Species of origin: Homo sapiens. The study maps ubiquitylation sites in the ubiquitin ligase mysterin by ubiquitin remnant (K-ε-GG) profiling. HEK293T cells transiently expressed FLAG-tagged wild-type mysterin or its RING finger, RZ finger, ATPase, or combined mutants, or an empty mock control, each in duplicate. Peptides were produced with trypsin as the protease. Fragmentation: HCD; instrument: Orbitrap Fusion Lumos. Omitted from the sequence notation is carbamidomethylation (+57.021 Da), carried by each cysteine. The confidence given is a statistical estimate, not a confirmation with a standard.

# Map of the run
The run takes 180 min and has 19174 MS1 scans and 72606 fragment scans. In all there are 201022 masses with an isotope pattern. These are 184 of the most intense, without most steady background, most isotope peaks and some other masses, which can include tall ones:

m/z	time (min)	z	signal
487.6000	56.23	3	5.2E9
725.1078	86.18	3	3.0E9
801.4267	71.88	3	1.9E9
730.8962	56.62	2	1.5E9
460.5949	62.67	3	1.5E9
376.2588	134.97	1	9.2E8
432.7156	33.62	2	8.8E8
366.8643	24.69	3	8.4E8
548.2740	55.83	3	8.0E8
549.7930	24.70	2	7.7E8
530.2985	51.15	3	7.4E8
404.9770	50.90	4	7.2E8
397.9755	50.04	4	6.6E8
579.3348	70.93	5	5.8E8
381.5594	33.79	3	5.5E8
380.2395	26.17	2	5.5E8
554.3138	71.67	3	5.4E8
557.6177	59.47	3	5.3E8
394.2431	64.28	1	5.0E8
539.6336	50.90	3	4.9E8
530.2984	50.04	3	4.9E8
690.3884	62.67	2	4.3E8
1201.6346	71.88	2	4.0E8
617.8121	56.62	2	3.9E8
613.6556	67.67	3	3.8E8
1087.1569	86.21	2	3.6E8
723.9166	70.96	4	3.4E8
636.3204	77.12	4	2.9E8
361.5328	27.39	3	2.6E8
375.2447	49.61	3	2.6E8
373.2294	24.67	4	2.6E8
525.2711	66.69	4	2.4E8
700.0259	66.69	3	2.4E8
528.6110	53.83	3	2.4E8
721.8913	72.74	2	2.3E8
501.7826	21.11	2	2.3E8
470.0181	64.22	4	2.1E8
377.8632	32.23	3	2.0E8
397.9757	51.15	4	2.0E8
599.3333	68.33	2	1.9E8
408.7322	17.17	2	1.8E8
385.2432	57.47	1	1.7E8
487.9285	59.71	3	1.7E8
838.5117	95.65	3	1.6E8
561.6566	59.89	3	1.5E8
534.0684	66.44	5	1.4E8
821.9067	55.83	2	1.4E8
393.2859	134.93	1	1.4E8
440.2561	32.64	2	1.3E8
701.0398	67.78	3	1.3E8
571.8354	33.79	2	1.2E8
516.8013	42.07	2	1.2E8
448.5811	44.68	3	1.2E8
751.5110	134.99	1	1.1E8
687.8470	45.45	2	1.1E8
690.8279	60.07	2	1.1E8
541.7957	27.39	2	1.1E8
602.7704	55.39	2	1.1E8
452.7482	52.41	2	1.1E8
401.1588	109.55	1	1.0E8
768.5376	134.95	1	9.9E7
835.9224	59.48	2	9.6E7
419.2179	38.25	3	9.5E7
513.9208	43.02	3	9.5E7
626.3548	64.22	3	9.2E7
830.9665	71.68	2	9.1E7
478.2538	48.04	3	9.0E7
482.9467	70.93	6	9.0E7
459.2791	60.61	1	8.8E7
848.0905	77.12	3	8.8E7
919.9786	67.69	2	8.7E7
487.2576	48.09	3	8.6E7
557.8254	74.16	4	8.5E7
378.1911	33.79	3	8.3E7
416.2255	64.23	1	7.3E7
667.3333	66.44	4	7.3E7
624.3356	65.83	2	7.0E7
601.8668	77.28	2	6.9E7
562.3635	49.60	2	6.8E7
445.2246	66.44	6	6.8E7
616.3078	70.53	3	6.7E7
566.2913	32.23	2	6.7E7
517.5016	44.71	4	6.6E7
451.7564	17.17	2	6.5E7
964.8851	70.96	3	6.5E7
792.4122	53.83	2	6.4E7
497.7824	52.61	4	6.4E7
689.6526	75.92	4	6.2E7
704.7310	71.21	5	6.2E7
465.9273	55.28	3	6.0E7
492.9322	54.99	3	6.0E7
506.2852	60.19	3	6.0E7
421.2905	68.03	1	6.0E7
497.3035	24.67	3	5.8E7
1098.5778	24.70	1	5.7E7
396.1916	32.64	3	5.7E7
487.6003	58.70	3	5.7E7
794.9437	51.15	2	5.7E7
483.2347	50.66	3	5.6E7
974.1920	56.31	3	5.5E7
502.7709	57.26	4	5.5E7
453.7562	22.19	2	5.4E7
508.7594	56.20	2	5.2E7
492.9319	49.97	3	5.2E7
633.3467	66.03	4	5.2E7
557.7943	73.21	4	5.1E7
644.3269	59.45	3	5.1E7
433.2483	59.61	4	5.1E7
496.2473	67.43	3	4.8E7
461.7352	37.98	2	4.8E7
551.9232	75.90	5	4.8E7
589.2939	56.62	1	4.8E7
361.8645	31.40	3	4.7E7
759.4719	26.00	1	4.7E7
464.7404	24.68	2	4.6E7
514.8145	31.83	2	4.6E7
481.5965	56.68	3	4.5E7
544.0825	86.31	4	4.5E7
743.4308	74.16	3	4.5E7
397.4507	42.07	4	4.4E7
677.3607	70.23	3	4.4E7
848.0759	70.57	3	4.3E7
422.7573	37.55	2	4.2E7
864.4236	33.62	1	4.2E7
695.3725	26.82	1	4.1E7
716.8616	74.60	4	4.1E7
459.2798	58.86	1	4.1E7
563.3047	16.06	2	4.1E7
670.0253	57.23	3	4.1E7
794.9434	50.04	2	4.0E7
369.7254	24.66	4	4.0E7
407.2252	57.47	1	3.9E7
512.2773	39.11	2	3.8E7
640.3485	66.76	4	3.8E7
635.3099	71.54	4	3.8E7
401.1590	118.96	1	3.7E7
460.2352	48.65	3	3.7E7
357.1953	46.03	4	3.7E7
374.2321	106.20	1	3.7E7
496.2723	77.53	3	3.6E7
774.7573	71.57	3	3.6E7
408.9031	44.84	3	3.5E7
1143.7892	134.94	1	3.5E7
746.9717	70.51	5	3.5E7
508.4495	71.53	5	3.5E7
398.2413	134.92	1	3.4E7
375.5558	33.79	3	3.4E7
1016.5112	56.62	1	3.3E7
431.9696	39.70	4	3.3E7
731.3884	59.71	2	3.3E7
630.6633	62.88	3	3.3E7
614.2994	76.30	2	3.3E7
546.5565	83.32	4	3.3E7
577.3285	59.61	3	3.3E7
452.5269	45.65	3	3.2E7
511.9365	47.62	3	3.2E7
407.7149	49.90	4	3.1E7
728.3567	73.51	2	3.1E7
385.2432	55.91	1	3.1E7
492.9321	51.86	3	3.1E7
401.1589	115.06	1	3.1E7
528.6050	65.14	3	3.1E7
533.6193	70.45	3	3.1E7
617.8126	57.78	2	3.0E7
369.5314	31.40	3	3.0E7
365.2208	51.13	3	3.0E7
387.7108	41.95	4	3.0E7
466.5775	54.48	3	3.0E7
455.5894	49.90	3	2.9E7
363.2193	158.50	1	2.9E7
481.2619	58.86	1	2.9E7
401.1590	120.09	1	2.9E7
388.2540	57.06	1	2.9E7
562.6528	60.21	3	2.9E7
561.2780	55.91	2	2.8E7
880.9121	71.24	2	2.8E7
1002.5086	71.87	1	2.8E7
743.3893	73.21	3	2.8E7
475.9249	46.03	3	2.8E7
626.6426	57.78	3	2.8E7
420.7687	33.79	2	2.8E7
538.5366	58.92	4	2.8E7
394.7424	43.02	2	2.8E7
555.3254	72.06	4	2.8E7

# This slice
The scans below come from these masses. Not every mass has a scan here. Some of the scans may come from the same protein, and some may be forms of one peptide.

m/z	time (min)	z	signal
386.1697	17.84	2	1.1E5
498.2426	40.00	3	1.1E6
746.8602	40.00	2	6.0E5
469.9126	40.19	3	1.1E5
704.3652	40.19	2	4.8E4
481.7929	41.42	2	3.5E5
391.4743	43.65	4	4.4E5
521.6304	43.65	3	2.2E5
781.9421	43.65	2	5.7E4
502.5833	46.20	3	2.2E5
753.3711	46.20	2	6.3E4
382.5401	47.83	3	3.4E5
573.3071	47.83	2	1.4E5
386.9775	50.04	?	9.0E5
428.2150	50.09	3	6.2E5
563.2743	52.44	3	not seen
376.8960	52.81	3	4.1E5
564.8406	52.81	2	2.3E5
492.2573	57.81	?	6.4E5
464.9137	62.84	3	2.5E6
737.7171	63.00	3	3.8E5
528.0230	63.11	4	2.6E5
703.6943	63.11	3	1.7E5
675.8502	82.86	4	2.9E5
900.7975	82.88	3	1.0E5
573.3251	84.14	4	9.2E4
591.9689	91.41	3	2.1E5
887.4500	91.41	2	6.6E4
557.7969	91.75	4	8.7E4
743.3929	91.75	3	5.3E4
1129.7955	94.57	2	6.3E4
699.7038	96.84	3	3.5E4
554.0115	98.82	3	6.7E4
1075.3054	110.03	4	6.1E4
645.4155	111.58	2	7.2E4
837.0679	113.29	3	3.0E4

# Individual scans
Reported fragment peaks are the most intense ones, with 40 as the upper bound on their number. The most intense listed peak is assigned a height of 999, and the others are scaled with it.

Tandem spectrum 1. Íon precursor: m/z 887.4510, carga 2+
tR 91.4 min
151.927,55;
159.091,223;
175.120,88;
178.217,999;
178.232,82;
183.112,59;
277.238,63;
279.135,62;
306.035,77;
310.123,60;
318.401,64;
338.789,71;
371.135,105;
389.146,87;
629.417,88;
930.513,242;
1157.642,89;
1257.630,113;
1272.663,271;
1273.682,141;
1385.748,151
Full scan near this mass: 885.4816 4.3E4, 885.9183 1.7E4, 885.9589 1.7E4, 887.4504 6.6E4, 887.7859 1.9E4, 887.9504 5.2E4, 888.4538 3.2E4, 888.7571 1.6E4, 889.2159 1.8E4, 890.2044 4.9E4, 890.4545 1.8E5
Fragment matches: {"1272.66": "y9", "930.51": "y6", "159.09": "immonium W", "1385.75": "y10", "371.14": "b3-H2O", "1157.64": "y8", "175.12": "y1", "629.42": "y4", "389.15": "b3"}
Candidate: DSWLDNIDWVK(gg)IR 99%
Protein: CD2 antigen cytoplasmic tail-binding protein 2 (CD2BP2, O95400)

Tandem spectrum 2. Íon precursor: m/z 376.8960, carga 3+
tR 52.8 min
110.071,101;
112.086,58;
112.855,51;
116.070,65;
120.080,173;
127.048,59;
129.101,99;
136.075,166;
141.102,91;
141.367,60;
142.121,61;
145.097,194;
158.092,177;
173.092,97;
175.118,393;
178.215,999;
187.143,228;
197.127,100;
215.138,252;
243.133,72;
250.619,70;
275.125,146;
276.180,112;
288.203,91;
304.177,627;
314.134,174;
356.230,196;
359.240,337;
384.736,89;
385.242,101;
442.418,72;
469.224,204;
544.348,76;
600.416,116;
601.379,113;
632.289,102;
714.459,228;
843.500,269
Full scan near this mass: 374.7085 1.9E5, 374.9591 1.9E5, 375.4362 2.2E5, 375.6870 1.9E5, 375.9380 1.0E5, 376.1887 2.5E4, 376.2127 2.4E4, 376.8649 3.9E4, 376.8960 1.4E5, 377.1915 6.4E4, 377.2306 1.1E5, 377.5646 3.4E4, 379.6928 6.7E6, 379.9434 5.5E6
Fragment matches: {"175.12": "y1", "359.24": "y3", "843.50": "y6", "714.46": "y5", "145.10": "a2", "158.09": "y1-NH3", "601.38": "y4", "173.09": "b2", "288.20": "y2", "112.09": "immonium R-NH3"}
Candidate: ATIELK(gg)ALR 99%
Protein: SWI/SNF-related matrix-associated actin-dependent regulator of chromatin subfamily A member 4 (SMARCA4, P51532)

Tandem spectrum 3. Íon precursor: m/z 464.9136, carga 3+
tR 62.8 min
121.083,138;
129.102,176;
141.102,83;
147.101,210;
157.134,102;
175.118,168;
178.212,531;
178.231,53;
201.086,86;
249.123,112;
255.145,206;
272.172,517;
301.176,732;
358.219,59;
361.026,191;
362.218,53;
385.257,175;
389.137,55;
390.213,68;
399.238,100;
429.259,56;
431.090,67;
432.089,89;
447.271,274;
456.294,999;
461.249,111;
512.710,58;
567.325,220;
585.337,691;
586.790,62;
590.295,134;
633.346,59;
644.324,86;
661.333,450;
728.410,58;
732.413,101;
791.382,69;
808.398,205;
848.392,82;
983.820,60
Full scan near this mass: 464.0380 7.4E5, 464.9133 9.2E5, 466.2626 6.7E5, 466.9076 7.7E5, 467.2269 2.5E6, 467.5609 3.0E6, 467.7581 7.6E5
Fragment matches: {"456.29": "y4", "585.34": "y5", "272.17": "y2", "661.33": "b5", "567.33": "y5-H2O", "255.15": "y2-NH3", "808.40": "b6", "385.26": "y3", "175.12": "y1", "590.30": "b4", "461.25": "b3", "732.41": "y6", "201.09": "internal AE", "791.38": "b6-NH3", "390.21": "b2", "362.22": "a2"}
Candidate: K(gg)FAEAFEAIPR 99%
Protein: T-complex protein 1 subunit theta (CCT8, P50990)

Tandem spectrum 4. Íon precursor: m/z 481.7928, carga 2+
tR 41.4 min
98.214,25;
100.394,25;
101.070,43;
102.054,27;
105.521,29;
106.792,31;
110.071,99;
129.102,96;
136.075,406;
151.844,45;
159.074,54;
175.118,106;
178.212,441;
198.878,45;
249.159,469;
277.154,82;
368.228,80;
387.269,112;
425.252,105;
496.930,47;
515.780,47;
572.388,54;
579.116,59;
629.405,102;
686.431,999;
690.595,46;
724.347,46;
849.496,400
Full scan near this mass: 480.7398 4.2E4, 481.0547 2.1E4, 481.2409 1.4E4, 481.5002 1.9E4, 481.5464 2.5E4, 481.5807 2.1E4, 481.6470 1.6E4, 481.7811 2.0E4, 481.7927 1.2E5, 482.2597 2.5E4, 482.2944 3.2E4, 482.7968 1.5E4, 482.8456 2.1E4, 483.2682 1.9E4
Fragment matches: {"686.43": "y5", "249.16": "a2", "136.08": "immonium Y", "849.50": "y6", "387.27": "y3", "175.12": "y1", "425.25": "y6^2", "629.41": "y4", "277.15": "b2"}
Candidate: LYGK(gg)VLR 99%
Protein: Polypyrimidine tract-binding protein 3 (PTBP3, O95758)

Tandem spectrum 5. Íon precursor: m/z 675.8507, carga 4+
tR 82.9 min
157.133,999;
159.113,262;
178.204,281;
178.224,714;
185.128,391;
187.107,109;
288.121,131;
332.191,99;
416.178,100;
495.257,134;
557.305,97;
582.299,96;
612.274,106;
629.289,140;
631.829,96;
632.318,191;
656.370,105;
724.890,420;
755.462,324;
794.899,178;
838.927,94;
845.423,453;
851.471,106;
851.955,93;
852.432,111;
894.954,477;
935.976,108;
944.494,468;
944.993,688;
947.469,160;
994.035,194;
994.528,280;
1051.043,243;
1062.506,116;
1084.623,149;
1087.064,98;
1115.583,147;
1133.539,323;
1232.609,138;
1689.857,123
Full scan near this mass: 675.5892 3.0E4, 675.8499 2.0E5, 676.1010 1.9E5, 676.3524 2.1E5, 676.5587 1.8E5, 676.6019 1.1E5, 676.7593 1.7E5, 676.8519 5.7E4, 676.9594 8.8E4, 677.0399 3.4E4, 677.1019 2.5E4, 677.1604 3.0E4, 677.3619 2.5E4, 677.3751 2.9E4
Fragment matches: {"157.13": "a2", "944.99": "y17^2+i", "894.95": "y16^2", "944.49": "y17^2", "845.42": "y15^2", "185.13": "b2", "1133.54": "y10", "994.53": "b11-NH3", "1051.04": "y19^2", "994.04": "y18^2", "632.32": "y5", "794.90": "y14^2", "947.47": "y8", "1232.61": "y11", "495.26": "y4", "288.12": "internal ADT", "1689.86": "y15", "1062.51": "y9", "935.98": "y17-NH3^2", "332.19": "y3", "582.30": "b7-H2O"}
Candidate: AIADTGANVVVTGGK(gg)VADMALHYANK 99%
Protein: T-complex protein 1 subunit theta (CCT8, P50990)

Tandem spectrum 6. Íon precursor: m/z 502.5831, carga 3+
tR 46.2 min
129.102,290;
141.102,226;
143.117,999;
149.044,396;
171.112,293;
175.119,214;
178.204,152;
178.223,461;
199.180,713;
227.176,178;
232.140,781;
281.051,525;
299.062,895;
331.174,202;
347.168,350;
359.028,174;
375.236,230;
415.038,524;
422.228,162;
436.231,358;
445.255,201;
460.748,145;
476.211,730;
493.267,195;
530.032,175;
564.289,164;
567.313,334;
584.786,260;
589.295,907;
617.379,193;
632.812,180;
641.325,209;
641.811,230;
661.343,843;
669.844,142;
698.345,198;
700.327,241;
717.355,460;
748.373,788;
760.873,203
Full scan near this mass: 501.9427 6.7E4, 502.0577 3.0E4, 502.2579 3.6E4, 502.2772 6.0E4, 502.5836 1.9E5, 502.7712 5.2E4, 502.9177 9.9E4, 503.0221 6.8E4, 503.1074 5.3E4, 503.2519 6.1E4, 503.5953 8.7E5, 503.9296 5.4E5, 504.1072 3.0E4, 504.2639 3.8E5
Fragment matches: {"143.12": "a2", "661.34": "y5", "748.37": "y6", "436.23": "y3", "171.11": "b2", "175.12": "y1", "331.17": "y5^2", "564.29": "y4"}
Candidate: GLEDTK(gg)SPQFNR 99%
Protein: Sister chromatid cohesion protein PDS5 homolog B (PDS5B, Q9NTI5) (or a close relative)

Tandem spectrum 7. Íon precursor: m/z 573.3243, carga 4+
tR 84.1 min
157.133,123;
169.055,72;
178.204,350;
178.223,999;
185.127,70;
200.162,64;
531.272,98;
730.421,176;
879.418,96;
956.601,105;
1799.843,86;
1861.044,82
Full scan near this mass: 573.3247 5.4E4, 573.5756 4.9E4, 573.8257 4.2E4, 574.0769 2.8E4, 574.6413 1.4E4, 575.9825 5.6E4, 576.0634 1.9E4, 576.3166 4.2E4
Fragment matches: {"730.42": "y5", "157.13": "a2", "956.60": "y7", "185.13": "b2"}
Candidate: IAPVHIDTESISALIK(gg)QVNK 55%
Protein: Sister chromatid cohesion protein PDS5 homolog B (PDS5B, Q9NTI5), if the peptide is right

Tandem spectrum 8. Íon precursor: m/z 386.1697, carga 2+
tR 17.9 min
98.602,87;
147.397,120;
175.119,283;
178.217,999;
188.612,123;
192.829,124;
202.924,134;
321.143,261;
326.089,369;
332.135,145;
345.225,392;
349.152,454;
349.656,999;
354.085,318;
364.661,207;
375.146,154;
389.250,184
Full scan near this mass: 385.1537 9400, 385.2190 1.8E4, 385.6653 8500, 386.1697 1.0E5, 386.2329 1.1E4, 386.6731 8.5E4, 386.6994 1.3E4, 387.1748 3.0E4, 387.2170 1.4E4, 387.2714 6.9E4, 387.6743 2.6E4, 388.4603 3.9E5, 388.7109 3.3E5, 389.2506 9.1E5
Fragment matches: -
Candidate: unknown

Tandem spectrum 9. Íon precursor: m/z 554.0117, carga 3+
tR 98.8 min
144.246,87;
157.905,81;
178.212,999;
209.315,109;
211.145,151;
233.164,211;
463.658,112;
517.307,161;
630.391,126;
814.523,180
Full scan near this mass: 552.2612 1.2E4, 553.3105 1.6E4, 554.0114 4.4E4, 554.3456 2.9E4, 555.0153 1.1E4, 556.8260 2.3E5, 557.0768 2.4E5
Fragment matches: {"233.16": "a2", "814.52": "y6", "517.31": "y3", "630.39": "y4"}
Candidate: LFPLYVLALLK(gg)QK 85%
Protein: Protein transport protein Sec24B (SEC24B, O95487)

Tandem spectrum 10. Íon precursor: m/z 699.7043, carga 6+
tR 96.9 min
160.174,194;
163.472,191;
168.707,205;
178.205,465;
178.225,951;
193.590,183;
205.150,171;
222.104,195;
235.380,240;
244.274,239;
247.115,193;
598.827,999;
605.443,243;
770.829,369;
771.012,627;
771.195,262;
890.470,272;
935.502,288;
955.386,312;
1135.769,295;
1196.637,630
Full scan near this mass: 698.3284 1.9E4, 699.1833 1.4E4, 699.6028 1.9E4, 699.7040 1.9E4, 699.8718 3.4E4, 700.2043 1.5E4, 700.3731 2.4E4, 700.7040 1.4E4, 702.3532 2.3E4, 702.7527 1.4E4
Fragment matches: -
Candidate: none found

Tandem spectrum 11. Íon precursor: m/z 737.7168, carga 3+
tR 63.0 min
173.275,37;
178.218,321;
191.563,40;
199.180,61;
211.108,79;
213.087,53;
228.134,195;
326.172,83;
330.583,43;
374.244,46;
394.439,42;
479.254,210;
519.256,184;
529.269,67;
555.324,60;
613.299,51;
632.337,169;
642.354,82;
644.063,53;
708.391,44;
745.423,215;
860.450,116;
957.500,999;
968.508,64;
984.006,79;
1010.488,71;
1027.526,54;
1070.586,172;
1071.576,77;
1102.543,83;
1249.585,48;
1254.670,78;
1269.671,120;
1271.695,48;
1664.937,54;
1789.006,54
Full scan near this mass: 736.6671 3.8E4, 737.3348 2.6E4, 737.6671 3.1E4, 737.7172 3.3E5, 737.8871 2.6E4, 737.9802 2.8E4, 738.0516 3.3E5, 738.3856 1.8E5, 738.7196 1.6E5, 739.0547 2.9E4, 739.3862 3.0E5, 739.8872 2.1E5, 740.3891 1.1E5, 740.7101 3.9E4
Fragment matches: {"957.50": "y8", "745.42": "y6", "479.25": "y8^2", "228.13": "b2", "519.26": "y4", "1070.59": "y9", "632.34": "y5", "1269.67": "y11", "860.45": "y7", "326.17": "internal LPD", "211.11": "b2-NH3", "984.01": "y16-NH3^2", "555.32": "internal K(gg)AQL", "213.09": "internal PD", "613.30": "b5"}
Candidate: VQQEQSK(gg)AQLPDLLSEQR 99%
Protein: Rab GTPase-binding effector protein 2 (RABEP2, Q9H5N1)

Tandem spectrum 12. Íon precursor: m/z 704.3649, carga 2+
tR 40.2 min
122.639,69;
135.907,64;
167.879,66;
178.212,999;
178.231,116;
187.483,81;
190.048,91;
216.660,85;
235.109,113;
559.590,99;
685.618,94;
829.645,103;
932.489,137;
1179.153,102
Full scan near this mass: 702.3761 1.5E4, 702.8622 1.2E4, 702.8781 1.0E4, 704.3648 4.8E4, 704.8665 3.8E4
Fragment matches: {"932.49": "y9", "235.11": "b2"}
Candidate: YALQSAAGK(gg)DAAK 55%; YALQSAAGKDAAK(gg) 5%
Protein: Sister chromatid cohesion protein PDS5 homolog B (PDS5B, Q9NTI5), if the peptide is right

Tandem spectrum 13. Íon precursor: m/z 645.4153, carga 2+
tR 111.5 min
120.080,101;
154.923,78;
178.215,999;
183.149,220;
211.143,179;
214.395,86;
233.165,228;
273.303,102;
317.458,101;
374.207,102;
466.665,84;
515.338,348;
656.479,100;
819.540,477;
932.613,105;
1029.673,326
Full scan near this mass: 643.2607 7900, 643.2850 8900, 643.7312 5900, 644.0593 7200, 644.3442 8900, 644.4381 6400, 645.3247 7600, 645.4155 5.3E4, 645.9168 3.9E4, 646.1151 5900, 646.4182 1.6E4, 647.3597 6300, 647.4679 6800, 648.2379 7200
Fragment matches: {"819.54": "y7", "515.34": "y9^2", "1029.67": "y9", "233.17": "a2", "183.15": "internal PL-CO", "211.14": "internal PL", "932.61": "y8", "374.21": "internal PLY", "120.08": "immonium F", "656.48": "y6"}
Candidate: LFPLYVLALLK 90%
Protein: Protein transport protein Sec24B (SEC24B, O95487)

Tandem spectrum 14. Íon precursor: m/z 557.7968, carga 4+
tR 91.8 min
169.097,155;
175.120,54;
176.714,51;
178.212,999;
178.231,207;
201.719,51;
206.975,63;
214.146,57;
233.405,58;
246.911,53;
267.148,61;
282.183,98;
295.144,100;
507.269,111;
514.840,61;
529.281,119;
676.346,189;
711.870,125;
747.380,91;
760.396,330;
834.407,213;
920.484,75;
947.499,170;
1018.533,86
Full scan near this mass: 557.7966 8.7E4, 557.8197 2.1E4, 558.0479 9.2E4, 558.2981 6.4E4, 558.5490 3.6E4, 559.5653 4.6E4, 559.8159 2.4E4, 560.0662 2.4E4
Fragment matches: {"760.40": "y12^2", "676.35": "y10^2", "711.87": "y11^2", "529.28": "y8^2", "507.27": "y12^3", "295.14": "b2", "282.18": "internal LPA", "1018.53": "b17-H2O^2", "920.48": "y7", "267.15": "a2", "175.12": "y1"}
Candidate: FFVTTLPAFFHAK(gg)DGIFR 90%
Protein: Thioredoxin-related transmembrane protein 4 (TMX4, Q9H1E5)

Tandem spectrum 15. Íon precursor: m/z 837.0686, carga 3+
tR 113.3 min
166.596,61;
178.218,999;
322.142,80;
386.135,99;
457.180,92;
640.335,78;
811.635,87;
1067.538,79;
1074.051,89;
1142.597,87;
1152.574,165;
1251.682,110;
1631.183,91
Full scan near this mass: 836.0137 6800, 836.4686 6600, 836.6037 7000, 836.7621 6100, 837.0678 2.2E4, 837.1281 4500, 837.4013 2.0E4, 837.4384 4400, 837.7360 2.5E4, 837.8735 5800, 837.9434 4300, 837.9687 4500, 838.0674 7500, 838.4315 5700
Fragment matches: {"1152.57": "y8", "386.14": "b3", "457.18": "b4"}
Candidate: (ac)-MDPALAAQMSEAVAEK(gg)MLQYR 60%
Protein: StAR-related lipid transfer protein 5 (STARD5, Q9NSY2), if the peptide is right

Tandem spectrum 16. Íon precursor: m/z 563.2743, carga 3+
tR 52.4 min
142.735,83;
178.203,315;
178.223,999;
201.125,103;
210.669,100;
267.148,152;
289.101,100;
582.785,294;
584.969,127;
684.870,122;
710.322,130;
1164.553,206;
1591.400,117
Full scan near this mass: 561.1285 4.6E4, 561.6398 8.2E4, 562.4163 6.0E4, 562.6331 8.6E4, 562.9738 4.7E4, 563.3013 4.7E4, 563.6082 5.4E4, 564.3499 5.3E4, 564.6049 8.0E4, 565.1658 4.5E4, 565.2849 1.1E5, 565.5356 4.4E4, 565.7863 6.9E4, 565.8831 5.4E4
Fragment matches: {"582.79": "y9^2", "1164.55": "y9", "267.15": "a2"}
Candidate: FFTQPDK(gg)NFSNTK 50%; FFTQPDKNFSNTK(gg) 10%
Protein: Sister chromatid cohesion protein PDS5 homolog B (PDS5B, Q9NTI5), if the peptide is right

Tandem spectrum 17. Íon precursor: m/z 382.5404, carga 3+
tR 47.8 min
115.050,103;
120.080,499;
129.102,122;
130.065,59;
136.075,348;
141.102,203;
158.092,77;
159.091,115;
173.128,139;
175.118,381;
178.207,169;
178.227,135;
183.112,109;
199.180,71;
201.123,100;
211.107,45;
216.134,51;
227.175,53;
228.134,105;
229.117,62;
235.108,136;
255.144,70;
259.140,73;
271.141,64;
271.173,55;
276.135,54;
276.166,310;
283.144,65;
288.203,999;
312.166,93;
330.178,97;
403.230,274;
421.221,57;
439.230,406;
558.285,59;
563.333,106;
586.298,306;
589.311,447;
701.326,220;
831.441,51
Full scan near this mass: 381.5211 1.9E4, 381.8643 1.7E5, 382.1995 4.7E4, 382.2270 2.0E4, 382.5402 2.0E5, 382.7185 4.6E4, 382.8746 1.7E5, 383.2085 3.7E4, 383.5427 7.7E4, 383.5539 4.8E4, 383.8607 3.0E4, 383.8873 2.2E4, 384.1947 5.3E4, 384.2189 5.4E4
Fragment matches: {"288.20": "y2", "589.31": "y4", "175.12": "y1", "403.23": "y3", "159.09": "immonium W", "228.13": "b2", "158.09": "y1-NH3", "271.17": "y2-NH3", "831.44": "y5", "211.11": "b2-NH3"}
Candidate: LNSK(gg)WDLR 99%
Protein: T-complex protein 1 subunit theta (CCT8, P50990)

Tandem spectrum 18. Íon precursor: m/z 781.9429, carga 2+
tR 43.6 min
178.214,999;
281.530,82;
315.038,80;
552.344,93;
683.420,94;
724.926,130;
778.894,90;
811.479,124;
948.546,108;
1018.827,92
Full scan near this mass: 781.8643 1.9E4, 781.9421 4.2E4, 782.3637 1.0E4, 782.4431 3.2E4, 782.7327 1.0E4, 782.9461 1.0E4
Fragment matches: {"811.48": "y7", "948.55": "y8", "683.42": "y6"}
Candidate: ATLSK(gg)HQAVQLPR 90%
Protein: Polypyrimidine tract-binding protein 3 (PTBP3, O95758)

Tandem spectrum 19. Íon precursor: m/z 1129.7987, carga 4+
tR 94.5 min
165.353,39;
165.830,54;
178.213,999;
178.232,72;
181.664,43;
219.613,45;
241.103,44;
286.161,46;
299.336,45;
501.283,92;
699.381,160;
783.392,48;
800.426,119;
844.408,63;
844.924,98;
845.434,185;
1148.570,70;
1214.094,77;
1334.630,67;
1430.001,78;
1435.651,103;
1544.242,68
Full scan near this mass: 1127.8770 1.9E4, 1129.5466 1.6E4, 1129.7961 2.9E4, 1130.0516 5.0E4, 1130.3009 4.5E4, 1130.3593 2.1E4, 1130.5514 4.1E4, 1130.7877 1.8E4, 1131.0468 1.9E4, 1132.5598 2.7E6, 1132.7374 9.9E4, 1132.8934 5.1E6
Fragment matches: {"845.43": "b15^2", "699.38": "y6", "800.43": "y7", "501.28": "y4", "1214.09": "b22^2", "1148.57": "b21^2", "1544.24": "b28^2", "783.39": "y7-NH3"}
Candidate: LK(gg)GLGCQTLGPHN(deam)PTPPPSLDMFAEELAEEELETPTPTQR 40%; LK(gg)GLGCQ(deam)TLGPHNPTPPPSLDMFAEELAEEELETPTPTQR 10%; LK(gg)GLGCQTLGPHNPTPPPSLDMFAEELAEEELETPTPTQR selected as M+1 10%
Protein: CD2 antigen cytoplasmic tail-binding protein 2 (CD2BP2, O95400), if the peptide is right

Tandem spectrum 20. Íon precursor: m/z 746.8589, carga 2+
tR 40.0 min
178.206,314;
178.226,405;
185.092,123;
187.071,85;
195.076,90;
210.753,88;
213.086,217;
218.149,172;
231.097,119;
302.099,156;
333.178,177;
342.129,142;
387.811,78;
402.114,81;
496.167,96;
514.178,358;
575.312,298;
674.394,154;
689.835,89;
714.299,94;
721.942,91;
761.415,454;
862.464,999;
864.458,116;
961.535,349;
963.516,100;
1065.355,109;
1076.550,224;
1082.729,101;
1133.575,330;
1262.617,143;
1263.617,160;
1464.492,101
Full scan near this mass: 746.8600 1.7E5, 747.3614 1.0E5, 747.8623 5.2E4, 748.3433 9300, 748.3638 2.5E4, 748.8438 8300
Fragment matches: {"862.46": "y7", "761.42": "y6", "514.18": "b5-H2O", "961.54": "y8", "1133.58": "y10", "575.31": "y4", "1076.55": "y9", "213.09": "b2-H2O", "333.18": "y3", "218.15": "y2", "1263.62": "y11+i", "302.10": "internal EGD", "1262.62": "y11", "342.13": "b3-H2O", "231.10": "b2", "714.30": "b7-H2O", "187.07": "internal EG"}
Candidate: ETEGDVTSVK(gg)DAK 99%
Protein: T-complex protein 1 subunit theta (CCT8, P50990)

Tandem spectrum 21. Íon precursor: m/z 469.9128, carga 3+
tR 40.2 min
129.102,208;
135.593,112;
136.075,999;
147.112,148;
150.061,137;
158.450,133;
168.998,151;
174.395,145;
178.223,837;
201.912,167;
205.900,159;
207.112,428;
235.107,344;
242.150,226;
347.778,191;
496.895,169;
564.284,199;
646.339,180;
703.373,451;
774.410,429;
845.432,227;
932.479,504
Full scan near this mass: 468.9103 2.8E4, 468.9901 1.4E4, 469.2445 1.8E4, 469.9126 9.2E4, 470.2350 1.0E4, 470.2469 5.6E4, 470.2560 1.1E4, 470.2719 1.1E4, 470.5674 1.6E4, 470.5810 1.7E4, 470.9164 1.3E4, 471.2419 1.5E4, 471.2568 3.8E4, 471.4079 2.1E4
Fragment matches: {"136.08": "immonium Y", "932.48": "y9", "703.37": "y6", "774.41": "y7", "207.11": "a2", "235.11": "b2", "242.15": "internal LQ", "129.10": "y1-H2O", "147.11": "y1"}
Candidate: YALQSAAGK(gg)DAAK 98%
Protein: Sister chromatid cohesion protein PDS5 homolog B (PDS5B, Q9NTI5)

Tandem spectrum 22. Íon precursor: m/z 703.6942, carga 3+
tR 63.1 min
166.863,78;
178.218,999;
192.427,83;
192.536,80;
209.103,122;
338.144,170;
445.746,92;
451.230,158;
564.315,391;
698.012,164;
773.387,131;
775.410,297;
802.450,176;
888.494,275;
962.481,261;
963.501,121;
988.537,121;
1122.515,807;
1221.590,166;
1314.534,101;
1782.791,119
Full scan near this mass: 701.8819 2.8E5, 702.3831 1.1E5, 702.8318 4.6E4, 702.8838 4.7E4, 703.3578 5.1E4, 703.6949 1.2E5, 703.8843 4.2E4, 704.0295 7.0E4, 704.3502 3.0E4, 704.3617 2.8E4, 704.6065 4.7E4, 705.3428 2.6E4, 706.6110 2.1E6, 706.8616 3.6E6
Fragment matches: {"1122.52": "y8", "564.32": "b5", "775.41": "b7", "888.49": "b8", "962.48": "y7", "802.45": "y6", "338.14": "b3", "1221.59": "y9", "451.23": "b4", "773.39": "y12^2", "209.10": "b2"}
Candidate: AHEILPNLVCCSAK(gg)NLR 99%
Protein: T-complex protein 1 subunit theta (CCT8, P50990)

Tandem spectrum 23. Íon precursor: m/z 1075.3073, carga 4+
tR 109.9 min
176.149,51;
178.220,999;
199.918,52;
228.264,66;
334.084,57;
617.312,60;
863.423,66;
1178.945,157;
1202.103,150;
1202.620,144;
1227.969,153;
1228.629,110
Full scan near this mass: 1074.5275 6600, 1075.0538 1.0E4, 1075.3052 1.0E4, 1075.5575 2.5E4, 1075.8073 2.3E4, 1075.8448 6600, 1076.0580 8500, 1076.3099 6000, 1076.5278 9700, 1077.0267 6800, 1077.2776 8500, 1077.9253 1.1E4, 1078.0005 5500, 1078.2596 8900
Fragment matches: {"1202.10": "y21^2", "863.42": "y8", "617.31": "b5"}
Candidate: NFQNIFPPSATLHLSNIPPSVTVDDLK(gg)NLFIEAGCSVK selected as M+1 55%
Protein: Polypyrimidine tract-binding protein 3 (PTBP3, O95758), if the peptide is right

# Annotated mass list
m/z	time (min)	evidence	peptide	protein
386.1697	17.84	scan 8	unlabelled	-
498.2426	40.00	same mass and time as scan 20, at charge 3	ETEGDVTSVK(gg)DAK	CCT8
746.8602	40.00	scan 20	ETEGDVTSVK(gg)DAK	CCT8
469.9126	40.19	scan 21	YALQSAAGK(gg)DAAK	PDS5B
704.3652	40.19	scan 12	YALQSAAGK(gg)DAAK (uncertain)	PDS5B, if the peptide is right
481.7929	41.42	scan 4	LYGK(gg)VLR	PTBP3
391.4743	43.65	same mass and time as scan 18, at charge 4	ATLSK(gg)HQAVQLPR	PTBP3
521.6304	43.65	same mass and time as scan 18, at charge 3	ATLSK(gg)HQAVQLPR	PTBP3
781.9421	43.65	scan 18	ATLSK(gg)HQAVQLPR	PTBP3
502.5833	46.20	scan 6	GLEDTK(gg)SPQFNR	PDS5B (or a close relative)
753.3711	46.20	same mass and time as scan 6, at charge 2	GLEDTK(gg)SPQFNR	PDS5B (or a close relative)
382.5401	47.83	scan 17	LNSK(gg)WDLR	CCT8
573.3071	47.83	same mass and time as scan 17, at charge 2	LNSK(gg)WDLR	CCT8
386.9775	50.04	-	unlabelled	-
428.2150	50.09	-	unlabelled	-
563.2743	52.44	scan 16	FFTQPDK(gg)NFSNTK (uncertain)	PDS5B, if the peptide is right
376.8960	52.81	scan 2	ATIELK(gg)ALR	SMARCA4
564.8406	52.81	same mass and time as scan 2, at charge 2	ATIELK(gg)ALR	SMARCA4
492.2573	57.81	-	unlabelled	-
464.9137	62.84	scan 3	K(gg)FAEAFEAIPR	CCT8
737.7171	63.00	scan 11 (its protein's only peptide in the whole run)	VQQEQSK(gg)AQLPDLLSEQR	RABEP2 (rests on one peptide)
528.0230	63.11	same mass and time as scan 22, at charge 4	AHEILPNLVCCSAK(gg)NLR	CCT8
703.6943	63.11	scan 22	AHEILPNLVCCSAK(gg)NLR	CCT8
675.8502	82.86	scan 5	AIADTGANVVVTGGK(gg)VADMALHYANK	CCT8
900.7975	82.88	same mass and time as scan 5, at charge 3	AIADTGANVVVTGGK(gg)VADMALHYANK	CCT8
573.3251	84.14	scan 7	IAPVHIDTESISALIK(gg)QVNK (uncertain)	PDS5B, if the peptide is right
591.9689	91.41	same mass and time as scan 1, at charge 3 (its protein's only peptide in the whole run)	DSWLDNIDWVK(gg)IR	CD2BP2 (rests on one peptide)
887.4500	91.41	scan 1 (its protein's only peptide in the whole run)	DSWLDNIDWVK(gg)IR	CD2BP2 (rests on one peptide)
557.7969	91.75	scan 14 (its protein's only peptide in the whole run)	FFVTTLPAFFHAK(gg)DGIFR	TMX4 (rests on one peptide)
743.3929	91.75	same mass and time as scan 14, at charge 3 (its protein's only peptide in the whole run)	FFVTTLPAFFHAK(gg)DGIFR	TMX4 (rests on one peptide)
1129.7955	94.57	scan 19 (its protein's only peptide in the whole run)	LK(gg)GLGCQTLGPHN(deam)PTPPPSLDMFAEELAEEELETPTPTQR (only a guess)	CD2BP2, if the peptide is right (rests on one peptide)
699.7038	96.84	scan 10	unlabelled	-
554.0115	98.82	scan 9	LFPLYVLALLK(gg)QK	SEC24B
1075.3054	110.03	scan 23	NFQNIFPPSATLHLSNIPPSVTVDDLK(gg)NLFIEAGCSVK selected as M+1 (uncertain)	PTBP3, if the peptide is right
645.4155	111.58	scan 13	LFPLYVLALLK	SEC24B
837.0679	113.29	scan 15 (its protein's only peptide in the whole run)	(ac)-MDPALAAQMSEAVAEK(gg)MLQYR (uncertain)	STARD5, if the peptide is right (rests on one peptide)

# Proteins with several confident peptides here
- Scans 3, 5, 17, 20 and 22: 5 peptides of T-complex protein 1 subunit theta (CCT8, P50990). These scans cover residues 139-155, 226-238, 282-307, 315-322 and 440-450 of its 548 residues.
- Scans 4 and 18: 2 peptides of Polypyrimidine tract-binding protein 3 (PTBP3, O95758). These scans cover residues 420-439 of its 552 residues. Scan 23 may belong here too.
- Scans 6 and 21: 2 peptides of Sister chromatid cohesion protein PDS5 homolog B (PDS5B, Q9NTI5). These scans cover residues 116-127 and 419-431 of its 1447 residues. 1 of the peptides could also come from a close relative. Scans 7, 12 and 16 may belong here too.
- Scans 9 and 13: 2 peptides of Protein transport protein Sec24B (SEC24B, O95487). These scans cover residues 1073-1085 of its 1268 residues.